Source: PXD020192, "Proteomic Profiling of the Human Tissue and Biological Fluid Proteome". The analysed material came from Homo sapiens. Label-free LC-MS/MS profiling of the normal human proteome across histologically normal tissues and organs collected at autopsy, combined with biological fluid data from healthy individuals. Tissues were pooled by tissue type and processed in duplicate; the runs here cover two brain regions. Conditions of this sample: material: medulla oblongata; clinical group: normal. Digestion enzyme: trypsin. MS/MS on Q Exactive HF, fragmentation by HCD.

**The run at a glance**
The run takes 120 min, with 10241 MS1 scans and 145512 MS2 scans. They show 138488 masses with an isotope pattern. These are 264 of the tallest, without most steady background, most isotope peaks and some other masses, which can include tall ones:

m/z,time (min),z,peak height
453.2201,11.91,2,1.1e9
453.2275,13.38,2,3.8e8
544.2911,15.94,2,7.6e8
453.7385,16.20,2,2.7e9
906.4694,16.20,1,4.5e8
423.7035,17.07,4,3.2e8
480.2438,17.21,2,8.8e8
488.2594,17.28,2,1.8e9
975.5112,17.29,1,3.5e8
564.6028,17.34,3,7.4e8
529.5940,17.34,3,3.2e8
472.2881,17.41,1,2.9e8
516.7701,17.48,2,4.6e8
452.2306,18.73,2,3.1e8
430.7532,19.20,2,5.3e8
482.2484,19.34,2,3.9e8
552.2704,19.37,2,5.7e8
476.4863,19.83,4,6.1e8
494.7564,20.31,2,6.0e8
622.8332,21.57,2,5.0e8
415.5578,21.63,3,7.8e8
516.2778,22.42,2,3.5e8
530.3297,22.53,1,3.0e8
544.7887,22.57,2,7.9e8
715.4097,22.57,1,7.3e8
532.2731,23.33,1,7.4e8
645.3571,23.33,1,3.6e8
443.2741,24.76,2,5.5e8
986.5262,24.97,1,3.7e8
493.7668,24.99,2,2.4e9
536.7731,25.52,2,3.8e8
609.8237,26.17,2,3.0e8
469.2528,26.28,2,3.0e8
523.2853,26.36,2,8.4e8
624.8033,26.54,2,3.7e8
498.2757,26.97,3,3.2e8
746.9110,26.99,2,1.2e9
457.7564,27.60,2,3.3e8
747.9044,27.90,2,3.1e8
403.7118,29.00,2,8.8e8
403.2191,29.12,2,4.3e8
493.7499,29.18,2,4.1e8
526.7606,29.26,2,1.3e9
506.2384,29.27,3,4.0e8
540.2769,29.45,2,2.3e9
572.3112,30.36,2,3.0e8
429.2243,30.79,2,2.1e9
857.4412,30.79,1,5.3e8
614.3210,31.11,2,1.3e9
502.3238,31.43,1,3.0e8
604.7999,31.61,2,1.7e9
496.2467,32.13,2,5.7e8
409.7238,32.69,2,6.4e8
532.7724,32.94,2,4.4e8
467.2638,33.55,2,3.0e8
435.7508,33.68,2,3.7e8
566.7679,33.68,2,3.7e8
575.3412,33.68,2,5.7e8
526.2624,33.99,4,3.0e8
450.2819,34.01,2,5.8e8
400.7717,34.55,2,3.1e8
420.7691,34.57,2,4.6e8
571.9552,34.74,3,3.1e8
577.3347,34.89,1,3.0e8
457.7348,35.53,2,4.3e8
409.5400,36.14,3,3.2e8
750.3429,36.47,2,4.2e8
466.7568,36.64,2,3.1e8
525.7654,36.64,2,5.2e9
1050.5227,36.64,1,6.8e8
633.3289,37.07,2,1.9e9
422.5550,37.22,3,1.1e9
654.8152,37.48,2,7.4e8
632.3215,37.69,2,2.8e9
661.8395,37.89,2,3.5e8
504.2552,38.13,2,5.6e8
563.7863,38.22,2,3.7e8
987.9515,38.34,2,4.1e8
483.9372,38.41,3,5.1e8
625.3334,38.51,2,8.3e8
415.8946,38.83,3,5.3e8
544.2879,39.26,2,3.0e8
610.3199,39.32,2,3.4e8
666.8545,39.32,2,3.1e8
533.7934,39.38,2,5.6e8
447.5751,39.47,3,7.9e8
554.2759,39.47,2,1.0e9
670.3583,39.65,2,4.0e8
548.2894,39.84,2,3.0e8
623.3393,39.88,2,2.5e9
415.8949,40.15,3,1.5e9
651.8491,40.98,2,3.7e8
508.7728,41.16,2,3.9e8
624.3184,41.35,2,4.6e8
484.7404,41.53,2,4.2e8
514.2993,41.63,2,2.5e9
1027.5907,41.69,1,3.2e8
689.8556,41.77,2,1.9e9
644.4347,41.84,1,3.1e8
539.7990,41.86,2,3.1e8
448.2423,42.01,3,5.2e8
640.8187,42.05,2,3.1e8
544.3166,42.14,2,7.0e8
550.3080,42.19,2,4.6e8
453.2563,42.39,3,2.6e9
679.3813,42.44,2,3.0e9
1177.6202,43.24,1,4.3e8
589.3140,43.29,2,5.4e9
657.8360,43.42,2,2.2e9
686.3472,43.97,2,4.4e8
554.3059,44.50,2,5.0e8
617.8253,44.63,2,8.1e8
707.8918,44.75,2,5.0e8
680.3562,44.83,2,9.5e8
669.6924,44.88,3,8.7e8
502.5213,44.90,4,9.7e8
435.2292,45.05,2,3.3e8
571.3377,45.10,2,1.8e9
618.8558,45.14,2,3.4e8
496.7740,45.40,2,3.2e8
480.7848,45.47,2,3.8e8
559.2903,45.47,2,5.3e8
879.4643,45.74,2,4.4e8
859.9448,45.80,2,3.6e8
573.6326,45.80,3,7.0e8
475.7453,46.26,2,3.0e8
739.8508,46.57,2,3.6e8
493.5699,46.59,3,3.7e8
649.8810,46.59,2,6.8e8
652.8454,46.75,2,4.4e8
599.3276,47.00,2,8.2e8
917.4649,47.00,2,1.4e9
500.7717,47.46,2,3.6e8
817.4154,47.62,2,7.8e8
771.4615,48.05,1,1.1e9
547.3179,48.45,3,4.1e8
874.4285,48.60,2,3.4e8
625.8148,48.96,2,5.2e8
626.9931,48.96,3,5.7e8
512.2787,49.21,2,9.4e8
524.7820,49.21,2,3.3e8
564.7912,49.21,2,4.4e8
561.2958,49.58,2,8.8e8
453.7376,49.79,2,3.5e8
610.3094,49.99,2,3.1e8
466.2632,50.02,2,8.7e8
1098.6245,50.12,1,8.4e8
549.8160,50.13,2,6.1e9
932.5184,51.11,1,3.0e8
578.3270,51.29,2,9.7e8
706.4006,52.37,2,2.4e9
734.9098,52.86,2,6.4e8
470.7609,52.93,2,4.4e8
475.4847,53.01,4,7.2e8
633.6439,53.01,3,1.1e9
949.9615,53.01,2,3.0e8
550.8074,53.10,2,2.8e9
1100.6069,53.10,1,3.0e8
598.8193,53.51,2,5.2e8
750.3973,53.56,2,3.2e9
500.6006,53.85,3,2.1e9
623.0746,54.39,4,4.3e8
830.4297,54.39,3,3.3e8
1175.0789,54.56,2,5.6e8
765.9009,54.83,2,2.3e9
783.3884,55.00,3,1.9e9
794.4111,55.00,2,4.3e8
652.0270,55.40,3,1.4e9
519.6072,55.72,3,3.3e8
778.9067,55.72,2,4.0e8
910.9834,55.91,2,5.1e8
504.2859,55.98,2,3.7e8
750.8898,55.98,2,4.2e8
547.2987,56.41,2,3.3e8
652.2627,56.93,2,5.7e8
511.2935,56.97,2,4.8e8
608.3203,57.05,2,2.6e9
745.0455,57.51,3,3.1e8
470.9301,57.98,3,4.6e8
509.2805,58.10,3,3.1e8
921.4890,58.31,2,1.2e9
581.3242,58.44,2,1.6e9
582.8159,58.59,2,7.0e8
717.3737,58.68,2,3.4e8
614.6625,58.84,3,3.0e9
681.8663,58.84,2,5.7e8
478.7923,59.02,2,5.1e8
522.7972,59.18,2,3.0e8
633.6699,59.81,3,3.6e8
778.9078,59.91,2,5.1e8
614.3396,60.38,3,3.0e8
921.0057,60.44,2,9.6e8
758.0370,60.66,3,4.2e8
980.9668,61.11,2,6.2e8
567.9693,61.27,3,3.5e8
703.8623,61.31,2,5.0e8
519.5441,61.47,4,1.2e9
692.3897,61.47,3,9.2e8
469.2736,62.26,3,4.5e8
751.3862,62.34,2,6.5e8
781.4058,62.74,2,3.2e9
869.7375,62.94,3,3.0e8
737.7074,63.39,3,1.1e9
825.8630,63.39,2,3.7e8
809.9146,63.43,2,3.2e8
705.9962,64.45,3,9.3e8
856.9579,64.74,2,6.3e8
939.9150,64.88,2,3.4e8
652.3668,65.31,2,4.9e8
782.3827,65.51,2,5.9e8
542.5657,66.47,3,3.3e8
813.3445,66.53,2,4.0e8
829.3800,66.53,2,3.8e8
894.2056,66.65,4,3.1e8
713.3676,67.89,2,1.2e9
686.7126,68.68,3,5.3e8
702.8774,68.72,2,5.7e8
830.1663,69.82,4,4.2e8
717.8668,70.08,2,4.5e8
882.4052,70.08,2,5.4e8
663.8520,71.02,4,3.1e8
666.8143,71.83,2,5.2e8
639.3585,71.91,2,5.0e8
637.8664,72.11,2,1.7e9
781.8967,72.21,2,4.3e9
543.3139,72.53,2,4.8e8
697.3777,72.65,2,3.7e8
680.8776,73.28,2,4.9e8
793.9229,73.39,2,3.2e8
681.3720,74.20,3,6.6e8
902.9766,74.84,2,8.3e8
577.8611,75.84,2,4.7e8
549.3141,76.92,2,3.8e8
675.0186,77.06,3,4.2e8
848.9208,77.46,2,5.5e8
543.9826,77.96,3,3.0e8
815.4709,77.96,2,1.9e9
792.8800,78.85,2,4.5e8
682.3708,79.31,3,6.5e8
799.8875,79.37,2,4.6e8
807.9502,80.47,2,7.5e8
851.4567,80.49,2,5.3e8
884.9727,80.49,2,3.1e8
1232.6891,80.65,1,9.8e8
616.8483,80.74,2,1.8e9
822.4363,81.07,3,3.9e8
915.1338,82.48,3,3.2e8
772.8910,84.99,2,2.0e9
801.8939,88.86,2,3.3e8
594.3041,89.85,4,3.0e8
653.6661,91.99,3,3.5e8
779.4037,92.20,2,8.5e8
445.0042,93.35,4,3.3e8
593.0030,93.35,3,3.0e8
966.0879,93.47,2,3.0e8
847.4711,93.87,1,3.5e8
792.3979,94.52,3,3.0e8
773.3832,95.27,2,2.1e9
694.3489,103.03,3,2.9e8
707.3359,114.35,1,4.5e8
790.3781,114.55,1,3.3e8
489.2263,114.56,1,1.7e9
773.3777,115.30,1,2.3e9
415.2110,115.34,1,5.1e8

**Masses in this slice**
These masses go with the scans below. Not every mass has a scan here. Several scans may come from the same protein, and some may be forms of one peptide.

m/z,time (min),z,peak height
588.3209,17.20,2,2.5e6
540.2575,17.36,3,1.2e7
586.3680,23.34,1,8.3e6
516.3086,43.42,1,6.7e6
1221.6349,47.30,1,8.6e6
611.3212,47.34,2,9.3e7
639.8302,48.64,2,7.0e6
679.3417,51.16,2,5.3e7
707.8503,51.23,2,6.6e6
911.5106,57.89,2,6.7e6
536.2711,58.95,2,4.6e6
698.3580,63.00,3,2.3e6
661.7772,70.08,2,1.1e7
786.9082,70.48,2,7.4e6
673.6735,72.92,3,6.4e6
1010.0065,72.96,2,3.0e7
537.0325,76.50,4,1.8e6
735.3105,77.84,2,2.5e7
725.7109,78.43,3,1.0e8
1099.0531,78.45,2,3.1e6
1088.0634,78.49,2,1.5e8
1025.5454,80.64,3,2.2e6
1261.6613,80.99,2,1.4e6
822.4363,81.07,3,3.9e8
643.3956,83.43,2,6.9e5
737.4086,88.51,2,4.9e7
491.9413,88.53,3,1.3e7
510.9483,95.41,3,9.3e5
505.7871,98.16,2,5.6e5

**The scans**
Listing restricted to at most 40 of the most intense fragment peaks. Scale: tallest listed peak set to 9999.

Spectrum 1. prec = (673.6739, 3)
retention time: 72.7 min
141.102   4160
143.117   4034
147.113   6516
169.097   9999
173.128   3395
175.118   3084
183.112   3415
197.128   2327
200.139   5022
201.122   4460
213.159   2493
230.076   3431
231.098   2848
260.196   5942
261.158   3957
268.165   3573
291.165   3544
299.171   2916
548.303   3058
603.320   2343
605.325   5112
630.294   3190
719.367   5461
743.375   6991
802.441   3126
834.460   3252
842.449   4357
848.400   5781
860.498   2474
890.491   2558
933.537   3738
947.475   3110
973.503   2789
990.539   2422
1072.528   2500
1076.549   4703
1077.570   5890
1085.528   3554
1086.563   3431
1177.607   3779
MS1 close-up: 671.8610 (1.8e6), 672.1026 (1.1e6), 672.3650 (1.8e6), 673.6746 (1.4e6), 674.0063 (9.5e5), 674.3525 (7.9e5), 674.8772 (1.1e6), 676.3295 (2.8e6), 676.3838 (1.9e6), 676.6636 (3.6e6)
Peak identities: 147.113 (y1+ +K) | 291.165 (y3+ +GS) | 548.303 (y6+ +GSL) | 605.325 (y7+ +G) | 719.367 (y8+ +N) | 848.400 (y9+ +E) | 947.475 (y10+ +V) | 630.294 (b6+) | 743.375 (b7+ +L) | 1072.528 (b10+ +VTE)
Putative IDs:
#1 [-17.0265]-QKGADFLVTEVENGGSLGSK: 0.99

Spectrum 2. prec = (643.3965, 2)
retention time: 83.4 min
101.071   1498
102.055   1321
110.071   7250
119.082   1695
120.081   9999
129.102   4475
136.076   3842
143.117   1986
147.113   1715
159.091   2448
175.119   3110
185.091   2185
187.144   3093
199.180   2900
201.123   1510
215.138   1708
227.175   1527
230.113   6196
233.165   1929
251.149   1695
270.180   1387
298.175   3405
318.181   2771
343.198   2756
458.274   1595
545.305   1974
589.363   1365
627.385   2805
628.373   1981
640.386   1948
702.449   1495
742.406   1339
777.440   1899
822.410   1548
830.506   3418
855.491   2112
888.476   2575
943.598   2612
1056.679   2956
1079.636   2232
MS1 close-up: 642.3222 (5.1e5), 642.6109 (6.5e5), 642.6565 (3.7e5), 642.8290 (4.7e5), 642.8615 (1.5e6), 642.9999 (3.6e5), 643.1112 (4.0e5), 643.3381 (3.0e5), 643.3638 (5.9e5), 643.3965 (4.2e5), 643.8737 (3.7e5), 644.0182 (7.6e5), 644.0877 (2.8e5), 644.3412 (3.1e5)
Peak identities: 175.119 (y1+ +R) | 589.363 (y5+) | 702.449 (y6+ +L) | 830.506 (y7+ +Q) | 943.598 (y8+ +I) | 1056.679 (y9+ +L) | 230.113 (b2+ +TQ) | 343.198 (b3+ +L) | 101.071 (imm. Q)
Putative IDs:
#1 TQLIQLSTLLR: 0.99

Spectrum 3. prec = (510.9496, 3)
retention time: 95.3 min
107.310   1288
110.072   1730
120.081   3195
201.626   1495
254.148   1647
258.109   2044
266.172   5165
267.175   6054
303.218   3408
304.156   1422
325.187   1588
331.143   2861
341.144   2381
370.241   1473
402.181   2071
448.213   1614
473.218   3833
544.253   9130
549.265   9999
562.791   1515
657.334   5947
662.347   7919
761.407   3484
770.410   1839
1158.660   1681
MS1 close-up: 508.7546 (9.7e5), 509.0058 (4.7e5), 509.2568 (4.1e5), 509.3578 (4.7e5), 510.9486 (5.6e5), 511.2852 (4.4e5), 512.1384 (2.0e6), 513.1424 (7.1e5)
Peak identities: 448.213 (y4+) | 549.265 (y5+ +T) | 662.347 (y6+ +L) | 761.407 (y7+ +V) | 331.143 (b2+ +[+57.0215]-C[+57.0215]L) | 402.181 (b3+ +A) | 473.218 (b4+ +A) | 544.253 (b5+ +A) | 657.334 (b6+ +L) | 770.410 (b7+ +I)
Putative IDs:
#1 [+57.0215]-C[+57.0215]LAAALIVLTESGR: 0.75
#2 something else: 0.25

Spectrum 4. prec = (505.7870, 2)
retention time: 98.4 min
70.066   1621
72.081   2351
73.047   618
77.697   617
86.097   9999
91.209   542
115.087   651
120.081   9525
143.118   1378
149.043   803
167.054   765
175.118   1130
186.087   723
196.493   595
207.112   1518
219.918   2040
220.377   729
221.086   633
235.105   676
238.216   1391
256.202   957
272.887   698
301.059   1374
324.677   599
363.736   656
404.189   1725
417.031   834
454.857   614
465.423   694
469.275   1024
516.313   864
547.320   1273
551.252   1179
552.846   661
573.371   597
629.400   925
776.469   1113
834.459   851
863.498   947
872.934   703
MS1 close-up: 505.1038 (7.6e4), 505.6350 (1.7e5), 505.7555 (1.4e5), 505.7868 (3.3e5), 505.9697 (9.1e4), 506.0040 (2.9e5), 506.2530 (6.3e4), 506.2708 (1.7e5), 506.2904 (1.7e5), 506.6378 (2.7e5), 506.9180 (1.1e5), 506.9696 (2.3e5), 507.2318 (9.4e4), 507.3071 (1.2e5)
Peak identities: 175.118 (y1+ +R) | 516.313 (y4+ +DIL) | 629.400 (y5+ +L) | 776.469 (y6+ +F) | 863.498 (y7+ +S) | 235.105 (b2+ +FS) | 207.112 (a2+) | 86.097 (imm. L/I) | 120.081 (imm. F)
Putative IDs:
#1 FSFLDILR: 0.85
#2 something else: 0.15

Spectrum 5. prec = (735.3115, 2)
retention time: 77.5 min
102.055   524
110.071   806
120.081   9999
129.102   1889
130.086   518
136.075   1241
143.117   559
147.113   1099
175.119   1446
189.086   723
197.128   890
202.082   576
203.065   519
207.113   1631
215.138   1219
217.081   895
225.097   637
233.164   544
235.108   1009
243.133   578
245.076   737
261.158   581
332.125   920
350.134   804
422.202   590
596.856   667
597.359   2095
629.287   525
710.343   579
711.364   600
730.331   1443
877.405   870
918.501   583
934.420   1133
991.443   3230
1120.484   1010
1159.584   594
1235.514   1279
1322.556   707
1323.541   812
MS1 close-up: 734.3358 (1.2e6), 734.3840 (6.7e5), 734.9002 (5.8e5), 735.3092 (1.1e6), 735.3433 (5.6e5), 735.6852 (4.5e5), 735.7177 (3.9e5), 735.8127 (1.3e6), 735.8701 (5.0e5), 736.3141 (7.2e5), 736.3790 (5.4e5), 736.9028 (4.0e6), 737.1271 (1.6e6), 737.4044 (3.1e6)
Peak identities: 175.119 (y1+ +R) | 629.287 (y4+ +C[+57.0215]FF) | 730.331 (y5+ +T) | 877.405 (y6+ +F) | 934.420 (y7+ +G) | 991.443 (y8+ +G) | 1120.484 (y9+ +E) | 1235.514 (y10+ +D) | 1322.556 (y11+ +S) | 235.108 (b2+ +FS) | 350.134 (b3+ +D) | 332.125 (b3-H2O+) | 207.113 (a2+) | 203.065 (int SD) | 217.081 (int DE-CO) | 245.076 (int DE) | 102.055 (imm. E) | 120.081 (imm. F)
Putative IDs:
#1 FSDEGGFTC[+57.0215]FFR: 0.99

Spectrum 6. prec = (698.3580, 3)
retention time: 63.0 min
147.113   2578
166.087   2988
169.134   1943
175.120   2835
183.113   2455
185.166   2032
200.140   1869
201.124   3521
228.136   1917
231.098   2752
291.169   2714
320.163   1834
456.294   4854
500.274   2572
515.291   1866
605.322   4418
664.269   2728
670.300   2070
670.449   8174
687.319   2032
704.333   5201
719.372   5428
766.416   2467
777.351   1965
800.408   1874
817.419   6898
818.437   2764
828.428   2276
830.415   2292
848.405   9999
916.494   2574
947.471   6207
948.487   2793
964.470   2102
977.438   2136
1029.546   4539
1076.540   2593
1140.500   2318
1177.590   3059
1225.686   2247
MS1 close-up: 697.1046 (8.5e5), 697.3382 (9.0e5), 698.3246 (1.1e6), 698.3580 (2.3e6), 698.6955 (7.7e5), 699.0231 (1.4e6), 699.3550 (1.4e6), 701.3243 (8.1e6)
Peak identities: 147.113 (y1+ +K) | 291.169 (y3+ +GS) | 605.322 (y7+) | 719.372 (y8+ +N) | 848.405 (y9+ +E) | 947.471 (y10+ +V) | 1076.540 (y11+ +E) | 1177.590 (y12+ +T) | 704.333 (b6+) | 817.419 (b7+ +L) | 916.494 (b8+ +V) | 830.415 (y9-H2O+) | 687.319 (b6-NH3+) | 800.408 (b7-NH3+) | 500.274 (b9-H2O++) | 183.113 (int VT-H2O) | 201.124 (int VT) | 231.098 (int TE)
Putative IDs:
#1 [+57.0215]-QKGADFLVTEVENGGSLGSK: 0.35
#2 QK[+57.0215]GADFLVTEVENGGSLGSK: 0.15
#3 QKGAD[+57.0215]FLVTEVENGGSLGSK: 0.05
#4 something else: 0.45
Too few site-determining ions to place the modification firmly.

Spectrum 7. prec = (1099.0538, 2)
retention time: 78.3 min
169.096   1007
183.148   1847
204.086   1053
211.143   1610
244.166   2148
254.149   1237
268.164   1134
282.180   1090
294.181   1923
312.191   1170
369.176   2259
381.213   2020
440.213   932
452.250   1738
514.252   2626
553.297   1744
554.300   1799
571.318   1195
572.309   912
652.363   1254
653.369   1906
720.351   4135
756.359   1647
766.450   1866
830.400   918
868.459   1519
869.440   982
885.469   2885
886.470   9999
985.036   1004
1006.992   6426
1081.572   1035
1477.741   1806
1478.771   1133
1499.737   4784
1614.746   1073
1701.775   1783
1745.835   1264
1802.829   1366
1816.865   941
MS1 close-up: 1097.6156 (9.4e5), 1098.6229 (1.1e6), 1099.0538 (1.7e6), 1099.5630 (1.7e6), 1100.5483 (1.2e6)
Peak identities: 294.181 (y2+ +FK) | 381.213 (y3+ +S) | 452.250 (y4+ +A) | 1477.741 (y15+) | 1614.746 (y16+ +D[+21.9819]) | 1701.775 (y17+ +S) | 1802.829 (y18+ +T) | 1006.992 (y20++ +PI) | 282.180 (b3+ +LAP) | 720.351 (b7+) | 1745.835 (b18+) | 1816.865 (b19+ +A) | 1499.737 (b16-H2O+) | 312.191 (int PIT)
Putative IDs:
#1 LAPITSDPTEATAVGAVEASFK + a sodium ion in place of a proton (+21.982 Da) (site open): 0.40
#2 something else: 0.60

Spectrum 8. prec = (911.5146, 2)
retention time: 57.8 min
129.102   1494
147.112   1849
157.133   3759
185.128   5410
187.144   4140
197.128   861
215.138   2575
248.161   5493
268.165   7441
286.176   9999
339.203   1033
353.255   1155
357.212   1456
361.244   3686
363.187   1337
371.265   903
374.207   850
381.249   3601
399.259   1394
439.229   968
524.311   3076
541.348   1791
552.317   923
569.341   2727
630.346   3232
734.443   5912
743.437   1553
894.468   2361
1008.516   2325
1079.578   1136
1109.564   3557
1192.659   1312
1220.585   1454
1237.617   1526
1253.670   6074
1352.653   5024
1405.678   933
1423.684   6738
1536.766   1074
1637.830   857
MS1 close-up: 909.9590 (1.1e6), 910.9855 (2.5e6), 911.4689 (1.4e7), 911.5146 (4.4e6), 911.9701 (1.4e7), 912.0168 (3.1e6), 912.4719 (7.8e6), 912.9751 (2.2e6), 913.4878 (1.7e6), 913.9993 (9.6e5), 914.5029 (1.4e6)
Peak identities: nothing assigned
Putative IDs: none found

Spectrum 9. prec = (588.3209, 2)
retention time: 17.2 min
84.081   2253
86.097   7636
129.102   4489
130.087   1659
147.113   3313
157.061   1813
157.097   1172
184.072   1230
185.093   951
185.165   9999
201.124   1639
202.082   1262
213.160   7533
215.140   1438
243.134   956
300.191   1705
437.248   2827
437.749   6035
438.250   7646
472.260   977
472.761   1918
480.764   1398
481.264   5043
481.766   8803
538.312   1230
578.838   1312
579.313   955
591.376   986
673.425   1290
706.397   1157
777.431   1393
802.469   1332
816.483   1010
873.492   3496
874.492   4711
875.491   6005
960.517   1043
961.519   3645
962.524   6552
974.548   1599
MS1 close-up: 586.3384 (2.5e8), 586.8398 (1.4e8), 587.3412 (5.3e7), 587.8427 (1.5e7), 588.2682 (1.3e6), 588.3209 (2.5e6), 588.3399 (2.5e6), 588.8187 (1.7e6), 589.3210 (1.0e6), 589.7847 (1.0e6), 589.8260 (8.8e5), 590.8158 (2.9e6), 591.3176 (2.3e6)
Peak identities: 147.113 (y1+ +K) | 673.425 (y5+) | 802.469 (y6+ +E) | 873.492 (y7+ +A) | 437.248 (y7++) | 974.548 (y8+ +T) | 202.082 (b3+ +GSG) | 129.102 (y1-H2O+) | 130.087 (y1-NH3+) | 184.072 (b3-H2O+) | 579.313 (parent-H2O++) | 84.081 (imm. K-NH3) | 86.097 (imm. L/I)
Putative IDs:
#1 GSGTAEVELK[+57.0215]K: 0.50
#2 GSGTAEVE[+57.0215]LKK: 0.20
#3 something else: 0.30
Too few site-determining ions to place the modification firmly.

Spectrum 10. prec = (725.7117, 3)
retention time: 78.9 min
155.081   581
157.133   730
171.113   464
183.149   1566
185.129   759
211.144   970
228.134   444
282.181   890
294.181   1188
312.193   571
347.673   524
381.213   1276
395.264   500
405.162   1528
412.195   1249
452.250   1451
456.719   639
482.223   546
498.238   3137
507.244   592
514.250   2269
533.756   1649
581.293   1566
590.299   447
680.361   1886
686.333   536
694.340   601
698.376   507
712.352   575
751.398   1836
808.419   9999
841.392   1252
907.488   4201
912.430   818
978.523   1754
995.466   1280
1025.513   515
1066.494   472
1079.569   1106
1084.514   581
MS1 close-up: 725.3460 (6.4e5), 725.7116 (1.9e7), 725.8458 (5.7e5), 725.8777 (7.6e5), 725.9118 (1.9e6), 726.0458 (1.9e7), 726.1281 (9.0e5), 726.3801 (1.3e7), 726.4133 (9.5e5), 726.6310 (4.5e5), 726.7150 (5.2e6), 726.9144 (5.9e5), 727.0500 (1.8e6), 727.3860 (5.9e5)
Peak identities: 294.181 (y2+ +FK) | 381.213 (y3+ +S) | 452.250 (y4+ +A) | 581.293 (y5+ +E) | 680.361 (y6+ +V) | 751.398 (y7+ +A) | 808.419 (y8+ +G) | 907.488 (y9+ +V) | 978.523 (y10+ +A) | 1079.569 (y11+ +T) | 185.129 (b2+ +LA) | 282.181 (b3+ +P) | 395.264 (b4+ +I) | 698.376 (b7+ +TSD) | 1025.513 (b10+ +PTE) | 157.133 (a2+) | 171.113 (int AV) | 183.149 (int PI-CO) | 211.144 (int PI) | 228.134 (int AVG) | 312.193 (int PIT) | 514.250 (int PITSD)
Putative IDs:
#1 LAPITSDPTEATAVGAVEASFK: 0.99

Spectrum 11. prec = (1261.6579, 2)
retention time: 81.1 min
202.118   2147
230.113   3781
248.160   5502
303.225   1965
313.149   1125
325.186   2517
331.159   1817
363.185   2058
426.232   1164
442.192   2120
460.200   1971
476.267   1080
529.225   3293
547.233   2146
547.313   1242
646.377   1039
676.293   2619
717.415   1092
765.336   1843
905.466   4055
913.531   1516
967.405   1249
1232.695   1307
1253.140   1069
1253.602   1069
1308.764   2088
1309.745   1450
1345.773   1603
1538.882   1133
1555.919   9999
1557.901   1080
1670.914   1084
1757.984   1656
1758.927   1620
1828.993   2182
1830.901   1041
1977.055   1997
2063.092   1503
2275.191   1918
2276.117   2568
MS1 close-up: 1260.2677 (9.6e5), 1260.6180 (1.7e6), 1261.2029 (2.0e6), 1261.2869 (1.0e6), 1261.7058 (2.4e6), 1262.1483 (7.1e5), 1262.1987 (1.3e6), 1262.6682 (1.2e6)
Peak identities: 248.160 (y2+ +TK) | 363.185 (y3+ +D) | 476.267 (y4+ +L) | 547.313 (y5+ +A) | 646.377 (y6+ +V) | 717.415 (y7+ +A) | 913.531 (y9+ +PV) | 1232.695 (y11+ +YR) | 1345.773 (y12+ +L) | 1555.919 (y14+ +PI) | 1670.914 (y15+ +D) | 1757.984 (y16+ +S) | 1828.993 (y17+ +A) | 2063.092 (y19+ +SF) | 230.113 (b2+ +[+57.0215]-TA) | 331.159 (b3+ +T) | 460.200 (b4+ +E) | 547.233 (b5+ +S) | 765.336 (b7+ +FA) | 967.405 (b9+ +SD) | 2275.191 (b21+) | 1538.882 (y14-NH3+) | 313.149 (b3-H2O+) | 442.192 (b4-H2O+) | 529.225 (b5-H2O+) | 676.293 (b6-H2O+) | 202.118 (a2+) | 1253.140 (parent-NH3++)
Putative IDs:
#1 [+57.0215]-TATESFASDPILYRPVAVALDTK: 0.75
#2 something else: 0.25

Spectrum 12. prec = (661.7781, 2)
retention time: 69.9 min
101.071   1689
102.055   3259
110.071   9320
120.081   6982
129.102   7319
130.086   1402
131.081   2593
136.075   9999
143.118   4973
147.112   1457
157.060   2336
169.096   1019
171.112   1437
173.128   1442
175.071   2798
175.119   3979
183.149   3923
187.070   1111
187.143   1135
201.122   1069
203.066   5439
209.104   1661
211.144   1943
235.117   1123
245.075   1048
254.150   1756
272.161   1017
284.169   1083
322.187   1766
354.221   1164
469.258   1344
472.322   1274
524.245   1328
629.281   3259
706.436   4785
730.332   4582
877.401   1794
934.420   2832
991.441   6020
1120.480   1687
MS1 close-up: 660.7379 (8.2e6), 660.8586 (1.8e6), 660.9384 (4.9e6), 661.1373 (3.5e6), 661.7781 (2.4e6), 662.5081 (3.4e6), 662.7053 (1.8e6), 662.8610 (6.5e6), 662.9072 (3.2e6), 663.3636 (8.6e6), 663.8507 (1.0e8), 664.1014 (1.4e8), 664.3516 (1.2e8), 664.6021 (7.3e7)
Relative to scan 5, the neutral mass is about 147.07 Da lighter. Recurring here: that scan's y1+, y4+, y5+, y6+, y7+, y8+ and y9+. Shifted by that mass: scan 5's b3+ to 203.066 (b2+ here).
Peak identities: 175.119 (y1+ +R) | 322.187 (y2+ +F) | 469.258 (y3+ +F) | 629.281 (y4+ +C[+57.0215]) | 730.332 (y5+ +T) | 877.401 (y6+ +F) | 934.420 (y7+ +G) | 991.441 (y8+ +G) | 1120.480 (y9+ +E) | 203.066 (b2+ +SD) | 175.071 (a2+) | 102.055 (imm. E) | 120.081 (imm. F)
Putative IDs:
#1 SDEGGFTC[+57.0215]FFR: 0.99

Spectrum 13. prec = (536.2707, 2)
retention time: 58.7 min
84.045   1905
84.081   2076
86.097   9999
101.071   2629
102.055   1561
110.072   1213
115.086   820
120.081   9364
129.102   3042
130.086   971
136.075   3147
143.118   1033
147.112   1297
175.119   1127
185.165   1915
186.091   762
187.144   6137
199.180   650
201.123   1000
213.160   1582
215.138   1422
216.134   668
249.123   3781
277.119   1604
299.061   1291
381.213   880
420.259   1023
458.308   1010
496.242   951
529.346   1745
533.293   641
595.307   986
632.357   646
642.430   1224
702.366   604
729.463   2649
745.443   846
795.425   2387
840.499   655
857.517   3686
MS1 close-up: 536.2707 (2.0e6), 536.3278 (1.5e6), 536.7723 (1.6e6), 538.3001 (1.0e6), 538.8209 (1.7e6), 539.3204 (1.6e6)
Peak identities: 147.112 (y1+ +K) | 381.213 (y3+ +FS) | 496.242 (y4+ +D) | 595.307 (y5+ +V) | 795.425 (y7+ +SL) | 277.119 (b2+ +FE) | 129.102 (y1-H2O+) | 130.086 (y1-NH3+) | 216.134 (y2-H2O+) | 249.123 (a2+) | 185.165 (int LV-CO) | 201.123 (int SL) | 213.160 (int LV) | 84.045 (imm. E-H2O) | 84.081 (imm. K-NH3) | 86.097 (imm. L/I) | 102.055 (imm. E) | 120.081 (imm. F)
Putative IDs:
#1 FESLVDFSK: 0.99

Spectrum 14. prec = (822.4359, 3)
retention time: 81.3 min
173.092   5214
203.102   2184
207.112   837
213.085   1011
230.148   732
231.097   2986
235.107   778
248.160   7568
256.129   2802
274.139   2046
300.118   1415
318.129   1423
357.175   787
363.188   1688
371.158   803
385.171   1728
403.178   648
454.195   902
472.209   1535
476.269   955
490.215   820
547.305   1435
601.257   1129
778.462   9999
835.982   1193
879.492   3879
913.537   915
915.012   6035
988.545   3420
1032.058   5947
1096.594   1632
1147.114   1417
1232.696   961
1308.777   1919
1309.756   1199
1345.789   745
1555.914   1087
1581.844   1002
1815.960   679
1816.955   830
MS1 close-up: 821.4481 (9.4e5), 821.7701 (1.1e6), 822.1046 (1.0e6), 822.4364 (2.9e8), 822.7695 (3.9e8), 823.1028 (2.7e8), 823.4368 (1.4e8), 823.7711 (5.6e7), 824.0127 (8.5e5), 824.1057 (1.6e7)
Peak identities: 248.160 (y2+ +TK) | 363.188 (y3+ +D) | 476.269 (y4+ +L) | 547.305 (y5+ +A) | 913.537 (y9+) | 1232.696 (y11+ +YR) | 1345.789 (y12+ +L) | 1555.914 (y14+ +PI) | 778.462 (y14++) | 835.982 (y15++ +D) | 879.492 (y16++ +S) | 915.012 (y17++ +A) | 988.545 (y18++ +F) | 1032.058 (y19++ +S) | 1096.594 (y20++ +E) | 1147.114 (y21++ +T) | 173.092 (b2+ +TA) | 274.139 (b3+ +T) | 403.178 (b4+ +E) | 490.215 (b5+ +S) | 230.148 (y2-H2O+) | 256.129 (b3-H2O+) | 385.171 (b4-H2O+) | 472.209 (b5-H2O+) | 203.102 (int TE-CO) | 207.112 (int SF-CO) | 213.085 (int DP) | 231.097 (int TE) | 235.107 (int SF) | 300.118 (int SDP) | 318.129 (int TES) | 371.158 (int ASDP)
Putative IDs:
#1 TATESFASDPILYRPVAVALDTK: 0.99

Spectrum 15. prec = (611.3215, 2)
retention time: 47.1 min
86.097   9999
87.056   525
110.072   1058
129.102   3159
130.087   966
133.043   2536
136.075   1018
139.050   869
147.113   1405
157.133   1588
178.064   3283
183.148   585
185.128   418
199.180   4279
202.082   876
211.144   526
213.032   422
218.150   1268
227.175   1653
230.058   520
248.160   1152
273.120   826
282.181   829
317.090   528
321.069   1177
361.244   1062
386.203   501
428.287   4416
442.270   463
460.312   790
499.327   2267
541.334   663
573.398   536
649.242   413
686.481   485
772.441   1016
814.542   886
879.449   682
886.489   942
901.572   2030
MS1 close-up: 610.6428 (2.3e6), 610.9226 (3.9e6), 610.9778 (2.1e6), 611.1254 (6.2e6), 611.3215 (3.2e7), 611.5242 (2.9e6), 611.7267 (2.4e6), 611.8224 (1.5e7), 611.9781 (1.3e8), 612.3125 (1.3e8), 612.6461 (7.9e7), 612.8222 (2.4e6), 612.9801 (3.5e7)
Peak identities: 147.113 (y1+ +K) | 248.160 (y2+ +T) | 361.244 (y3+ +L) | 460.312 (y4+ +V) | 573.398 (y5+ +I) | 686.481 (y6+ +I) | 814.542 (y8+ +GA) | 901.572 (y9+ +S) | 321.069 (b2+ +C[+57.0215]C[+57.0215]) | 649.242 (b6+) | 129.102 (y1-H2O+) | 130.087 (y1-NH3+) | 133.043 (a1+) | 86.097 (imm. L/I)
Putative IDs:
#1 C[+57.0215]C[+57.0215]SGAIIVLTK: 0.99

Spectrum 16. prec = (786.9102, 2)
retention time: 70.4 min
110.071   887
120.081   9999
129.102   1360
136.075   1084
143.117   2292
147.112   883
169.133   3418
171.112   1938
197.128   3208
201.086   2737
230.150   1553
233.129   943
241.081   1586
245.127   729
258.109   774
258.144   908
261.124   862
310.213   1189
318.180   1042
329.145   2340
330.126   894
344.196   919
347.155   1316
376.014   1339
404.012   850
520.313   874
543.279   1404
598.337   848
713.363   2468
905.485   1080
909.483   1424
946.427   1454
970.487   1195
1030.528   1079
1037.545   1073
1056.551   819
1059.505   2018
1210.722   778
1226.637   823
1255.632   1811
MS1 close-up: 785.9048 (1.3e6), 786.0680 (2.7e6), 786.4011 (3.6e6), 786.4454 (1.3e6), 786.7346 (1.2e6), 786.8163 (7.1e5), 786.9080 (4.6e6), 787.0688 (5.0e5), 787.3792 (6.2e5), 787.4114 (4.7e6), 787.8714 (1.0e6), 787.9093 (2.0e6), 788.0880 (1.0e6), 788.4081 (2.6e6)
Peak identities: 347.155 (y3+ +QEA) | 543.279 (y5+ +PV) | 946.427 (y8+ +C[+57.0215]KD) | 1059.505 (y9+ +L) | 1255.632 (y11+ +PV) | 171.112 (b2+ +GI) | 318.180 (b3+ +F) | 1030.528 (b9+) | 201.086 (y2-H2O+) | 329.145 (y3-H2O+) | 330.126 (y3-NH3+) | 143.117 (a2+) | 169.133 (int PV-CO) | 197.128 (int PV) | 245.127 (int FP) | 258.109 (int QE) | 310.213 (int PVL) | 344.196 (int FPV) | 598.337 (int PVLC[+57.0215]K) | 713.363 (int PVLC[+57.0215]KD) | 120.081 (imm. F)
Putative IDs:
#1 GIFPVLC[+57.0215]KDPVQEA: 0.90

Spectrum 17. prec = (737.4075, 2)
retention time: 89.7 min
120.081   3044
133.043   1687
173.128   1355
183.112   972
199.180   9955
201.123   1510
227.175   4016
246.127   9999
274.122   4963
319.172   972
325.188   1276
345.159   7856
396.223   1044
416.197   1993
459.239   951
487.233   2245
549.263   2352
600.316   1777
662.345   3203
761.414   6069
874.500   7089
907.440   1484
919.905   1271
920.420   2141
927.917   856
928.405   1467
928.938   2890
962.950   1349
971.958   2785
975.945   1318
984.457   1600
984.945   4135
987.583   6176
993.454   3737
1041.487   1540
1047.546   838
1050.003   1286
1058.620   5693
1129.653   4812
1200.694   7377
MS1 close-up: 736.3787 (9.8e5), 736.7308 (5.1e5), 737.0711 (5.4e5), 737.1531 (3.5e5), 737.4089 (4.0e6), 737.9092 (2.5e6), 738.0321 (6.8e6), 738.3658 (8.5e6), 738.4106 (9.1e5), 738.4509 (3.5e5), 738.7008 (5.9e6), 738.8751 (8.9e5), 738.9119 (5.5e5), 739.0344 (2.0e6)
Peak identities: 319.172 (y3+ +SGR) | 549.263 (y5+ +TE) | 662.345 (y6+ +L) | 761.414 (y7+ +V) | 874.500 (y8+ +I) | 987.583 (y9+ +L) | 1058.620 (y10+ +A) | 1129.653 (y11+ +A) | 1200.694 (y12+ +A) | 274.122 (b2+ +C[+57.0215]L) | 345.159 (b3+ +A) | 416.197 (b4+ +A) | 487.233 (b5+ +A) | 600.316 (b6+ +L) | 133.043 (a1+) | 246.127 (a2+) | 459.239 (a5+) | 199.180 (int LI-CO) | 227.175 (int LI)
Putative IDs:
#1 C[+57.0215]LAAALIVLTESGR: 0.99

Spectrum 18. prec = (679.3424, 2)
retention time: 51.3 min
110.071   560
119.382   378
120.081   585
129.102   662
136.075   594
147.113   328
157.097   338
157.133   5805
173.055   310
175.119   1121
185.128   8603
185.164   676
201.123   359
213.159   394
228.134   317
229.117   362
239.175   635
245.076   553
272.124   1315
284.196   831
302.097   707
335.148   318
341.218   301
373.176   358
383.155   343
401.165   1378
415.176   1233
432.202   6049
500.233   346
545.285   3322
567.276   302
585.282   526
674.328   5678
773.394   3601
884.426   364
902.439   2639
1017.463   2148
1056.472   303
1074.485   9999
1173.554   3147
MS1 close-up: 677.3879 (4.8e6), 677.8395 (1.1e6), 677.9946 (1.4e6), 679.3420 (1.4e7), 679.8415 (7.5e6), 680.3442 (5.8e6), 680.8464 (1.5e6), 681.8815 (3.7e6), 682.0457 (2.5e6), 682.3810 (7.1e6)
Peak identities: 175.119 (y1+ +R) | 335.148 (y2+ +C[+57.0215]) | 432.202 (y3+ +P) | 545.285 (y4+ +L) | 674.328 (y5+ +E) | 773.394 (y6+ +V) | 902.439 (y7+ +E) | 1017.463 (y8+ +D) | 1074.485 (y9+ +G) | 1173.554 (y10+ +V) | 185.128 (b2+ +AL) | 284.196 (b3+ +V) | 341.218 (b4+ +G) | 585.282 (b6+ +DE) | 415.176 (y3-NH3+) | 884.426 (y7-H2O+) | 500.233 (y8-H2O++) | 1056.472 (y9-H2O+) | 567.276 (b6-H2O+) | 157.133 (a2+) | 129.102 (int VG-CO) | 157.097 (int VG) | 173.055 (int GD) | 185.164 (int LV-CO) | 201.123 (int EV-CO) | 213.159 (int LV) | 229.117 (int EV) | 245.076 (int DE) | 272.124 (int VGD) | 302.097 (int GDE) | 401.165 (int VGDE)
Putative IDs:
#1 ALVGDEVELPC[+57.0215]R: 0.99

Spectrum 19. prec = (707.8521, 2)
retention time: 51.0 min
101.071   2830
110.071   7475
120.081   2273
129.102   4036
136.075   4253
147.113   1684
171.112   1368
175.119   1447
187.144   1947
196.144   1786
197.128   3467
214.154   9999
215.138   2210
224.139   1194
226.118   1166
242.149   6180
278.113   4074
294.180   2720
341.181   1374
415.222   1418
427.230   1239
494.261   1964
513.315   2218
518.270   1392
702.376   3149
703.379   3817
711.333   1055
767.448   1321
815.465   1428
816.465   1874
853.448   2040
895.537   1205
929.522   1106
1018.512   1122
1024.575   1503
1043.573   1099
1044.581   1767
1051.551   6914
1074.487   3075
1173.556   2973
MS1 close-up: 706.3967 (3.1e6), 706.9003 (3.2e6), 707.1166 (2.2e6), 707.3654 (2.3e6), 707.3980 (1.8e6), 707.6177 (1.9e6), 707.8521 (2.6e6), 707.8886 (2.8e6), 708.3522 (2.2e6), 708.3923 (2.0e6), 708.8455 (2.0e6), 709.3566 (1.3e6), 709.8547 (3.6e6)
Peak identities: 175.119 (y1+ +R) | 1074.487 (y9+) | 1173.556 (y10+ +V) | 242.149 (b2+ +[+57.0215]-AL) | 224.139 (b2-H2O+) | 101.071 (a1+) | 214.154 (a2+)
Putative IDs:
#1 [+57.0215]-ALVGDEVELPC[+57.0215]R: 0.30
#2 something else: 0.70

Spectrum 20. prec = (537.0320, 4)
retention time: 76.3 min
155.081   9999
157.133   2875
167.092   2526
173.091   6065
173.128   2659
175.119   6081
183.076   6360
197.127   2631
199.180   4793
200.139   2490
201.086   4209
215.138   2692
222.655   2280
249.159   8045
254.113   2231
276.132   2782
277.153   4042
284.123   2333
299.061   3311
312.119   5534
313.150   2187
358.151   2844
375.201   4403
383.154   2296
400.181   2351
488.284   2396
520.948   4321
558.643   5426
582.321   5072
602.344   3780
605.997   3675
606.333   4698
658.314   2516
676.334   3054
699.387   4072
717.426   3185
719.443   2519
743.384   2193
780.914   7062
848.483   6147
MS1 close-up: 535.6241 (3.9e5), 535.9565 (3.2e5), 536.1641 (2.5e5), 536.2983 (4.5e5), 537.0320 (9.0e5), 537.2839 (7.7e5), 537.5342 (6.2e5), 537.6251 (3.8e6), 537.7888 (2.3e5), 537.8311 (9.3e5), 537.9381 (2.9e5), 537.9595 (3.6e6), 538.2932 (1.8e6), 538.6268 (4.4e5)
Peak identities: 175.119 (y1+ +R) | 222.655 (y3++ +LR) | 602.344 (y9++) | 699.387 (y10++ +H[+57.0215]) | 780.914 (y11++ +Y) | 520.948 (y11+++) | 558.643 (y12+++ +I) | 582.321 (y13+++ +A) | 605.997 (y14+++ +A) | 201.086 (b2+ +EA) | 183.076 (b2-H2O+) | 312.119 (b3-H2O+) | 383.154 (b4-H2O+) | 173.091 (a2+) | 249.159 (int IY-CO) | 277.153 (int IY) | 358.151 (int YH[+57.0215]) | 606.333 (y14+++ iso1)
Putative IDs:
#1 EAEAAIYH[+57.0215]LQLFEELRR: 0.90

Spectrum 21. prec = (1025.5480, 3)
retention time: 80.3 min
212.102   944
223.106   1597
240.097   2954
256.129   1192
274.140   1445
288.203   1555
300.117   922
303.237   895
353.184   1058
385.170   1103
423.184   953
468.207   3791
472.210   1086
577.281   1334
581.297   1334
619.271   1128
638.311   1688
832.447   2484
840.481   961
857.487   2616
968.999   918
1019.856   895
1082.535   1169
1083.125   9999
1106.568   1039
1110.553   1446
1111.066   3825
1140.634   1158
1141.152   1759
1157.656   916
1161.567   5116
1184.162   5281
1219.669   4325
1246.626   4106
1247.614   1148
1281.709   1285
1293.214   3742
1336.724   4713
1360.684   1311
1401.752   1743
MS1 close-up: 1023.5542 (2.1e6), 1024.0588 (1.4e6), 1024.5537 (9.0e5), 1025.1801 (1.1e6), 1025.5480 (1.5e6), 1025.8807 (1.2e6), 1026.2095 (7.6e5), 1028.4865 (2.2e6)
Peak identities: 288.203 (y2+ +IR) | 857.487 (y7+) | 1083.125 (y19++) | 1140.634 (y20++ +D) | 1184.162 (y21++ +S) | 1219.669 (y22++ +A) | 1293.214 (y23++ +F) | 1336.724 (y24++ +S) | 274.140 (b3+ +TAT) | 256.129 (b3-H2O+) | 385.170 (b4-H2O+) | 472.210 (b5-H2O+) | 619.271 (b6-H2O+) | 1019.856 (parent-NH3+++) | 300.117 (int SDP)
Putative IDs:
#1 TATESFASDPILYRPVAVALDTK[+57.0215]GPEIR: 0.25
#2 TATESFASDPILYRPVAVALDTKGPE[+57.0215]IR: 0.10
#3 something else: 0.65
Too few site-determining ions to place the modification firmly.

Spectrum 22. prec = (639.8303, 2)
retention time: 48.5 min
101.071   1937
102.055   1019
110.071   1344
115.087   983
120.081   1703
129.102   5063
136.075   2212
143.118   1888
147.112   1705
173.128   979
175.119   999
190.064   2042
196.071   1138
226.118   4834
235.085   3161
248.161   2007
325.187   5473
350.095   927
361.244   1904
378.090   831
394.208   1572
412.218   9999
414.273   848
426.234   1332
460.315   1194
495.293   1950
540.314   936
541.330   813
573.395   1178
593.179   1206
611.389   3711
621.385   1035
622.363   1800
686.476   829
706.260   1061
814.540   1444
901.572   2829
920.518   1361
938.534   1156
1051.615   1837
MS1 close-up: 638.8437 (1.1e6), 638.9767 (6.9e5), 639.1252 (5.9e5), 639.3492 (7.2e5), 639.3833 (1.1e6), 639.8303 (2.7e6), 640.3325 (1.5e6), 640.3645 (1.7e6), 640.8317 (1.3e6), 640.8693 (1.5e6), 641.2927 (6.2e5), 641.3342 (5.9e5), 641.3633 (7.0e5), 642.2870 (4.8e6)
Against scan 15, the neutral mass is about 57.02 Da heavier. Shared peaks include that scan's y1+, y2+, y3+, y4+, y5+, y6+, y8+ and y9+. Moved by the same mass: scan 15's b2+ to 378.090, b6+ to 706.260.
Peak identities: 147.112 (y1+ +K) | 248.161 (y2+ +T) | 361.244 (y3+ +L) | 460.315 (y4+ +V) | 573.395 (y5+ +I) | 686.476 (y6+ +I) | 814.540 (y8+ +GA) | 901.572 (y9+ +S) | 378.090 (b2+ +[+57.0215]-C[+57.0215]C[+57.0215]) | 593.179 (b5+ +SGA) | 706.260 (b6+ +I) | 129.102 (y1-H2O+) | 190.064 (a1+) | 350.095 (a2+)
Putative IDs:
#1 [+57.0215]-C[+57.0215]C[+57.0215]SGAIIVLTK: 0.90

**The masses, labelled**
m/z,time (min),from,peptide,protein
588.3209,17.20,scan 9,GSGTAEVELK[+57.0215]K (uncertain),"PKM, if the peptide is right"
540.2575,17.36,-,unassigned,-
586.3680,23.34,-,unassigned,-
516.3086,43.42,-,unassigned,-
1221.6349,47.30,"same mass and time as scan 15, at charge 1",C[+57.0215]C[+57.0215]SGAIIVLTK,PKM
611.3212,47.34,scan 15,C[+57.0215]C[+57.0215]SGAIIVLTK,PKM
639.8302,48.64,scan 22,[+57.0215]-C[+57.0215]C[+57.0215]SGAIIVLTK,PKM
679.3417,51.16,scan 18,ALVGDEVELPC[+57.0215]R,MOG
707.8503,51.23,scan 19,[+57.0215]-ALVGDEVELPC[+57.0215]R (only a guess),"MOG, if the peptide is right"
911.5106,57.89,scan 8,unassigned,-
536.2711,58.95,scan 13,FESLVDFSK,HADH
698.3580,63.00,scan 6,[+57.0215]-QKGADFLVTEVENGGSLGSK (only a guess),"PKM, if the peptide is right"
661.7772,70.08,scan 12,SDEGGFTC[+57.0215]FFR,MOG
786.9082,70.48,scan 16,GIFPVLC[+57.0215]KDPVQEA,PKM
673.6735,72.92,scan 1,[-17.0265]-QKGADFLVTEVENGGSLGSK,PKM
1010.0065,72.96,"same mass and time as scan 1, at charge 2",[-17.0265]-QKGADFLVTEVENGGSLGSK,PKM
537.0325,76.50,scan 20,EAEAAIYH[+57.0215]LQLFEELRR,PKM
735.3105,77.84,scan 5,FSDEGGFTC[+57.0215]FFR,MOG
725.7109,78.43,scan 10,LAPITSDPTEATAVGAVEASFK,PKM
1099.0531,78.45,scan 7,LAPITSDPTEATAVGAVEASFK with a sodium ion in place of a proton (+21.982 Da) (unlocalised) (only a guess),"PKM, if the peptide is right"
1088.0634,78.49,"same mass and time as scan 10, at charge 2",LAPITSDPTEATAVGAVEASFK,PKM
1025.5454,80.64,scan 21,TATESFASDPILYRPVAVALDTK[+57.0215]GPEIR (only a guess),"PKM, if the peptide is right"
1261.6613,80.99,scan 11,[+57.0215]-TATESFASDPILYRPVAVALDTK (uncertain),"PKM, if the peptide is right"
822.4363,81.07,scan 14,TATESFASDPILYRPVAVALDTK,PKM
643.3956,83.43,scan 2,TQLIQLSTLLR,TBC1D15
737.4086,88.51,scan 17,C[+57.0215]LAAALIVLTESGR,a variant or close relative of PKM
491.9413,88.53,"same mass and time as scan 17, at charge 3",C[+57.0215]LAAALIVLTESGR,a variant or close relative of PKM
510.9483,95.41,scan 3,[+57.0215]-C[+57.0215]LAAALIVLTESGR (uncertain),"a variant or close relative of PKM, if the peptide is right"
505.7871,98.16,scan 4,FSFLDILR,TBC1D15

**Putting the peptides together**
- Scans 1, 10, 14, 15, 16, 17, 20 and 22: 7 peptides of Pyruvate kinase PKM (PKM, P14618) or of its close relatives. Scans 3, 6, 7, 9, 11 and 21 may belong here too.
- Scans 2 and 4: 2 peptides of TBC1 domain family member 15 (TBC1D15, Q8TC07). These scans cover residues 497-507 and 540-547 of its 691 residues.
- Scans 5, 12 and 18: 3 peptides of Myelin-oligodendrocyte glycoprotein (MOG, Q16653). These scans cover residues 43-54 and 119-130 of its 247 residues. Scan 19 may belong here too.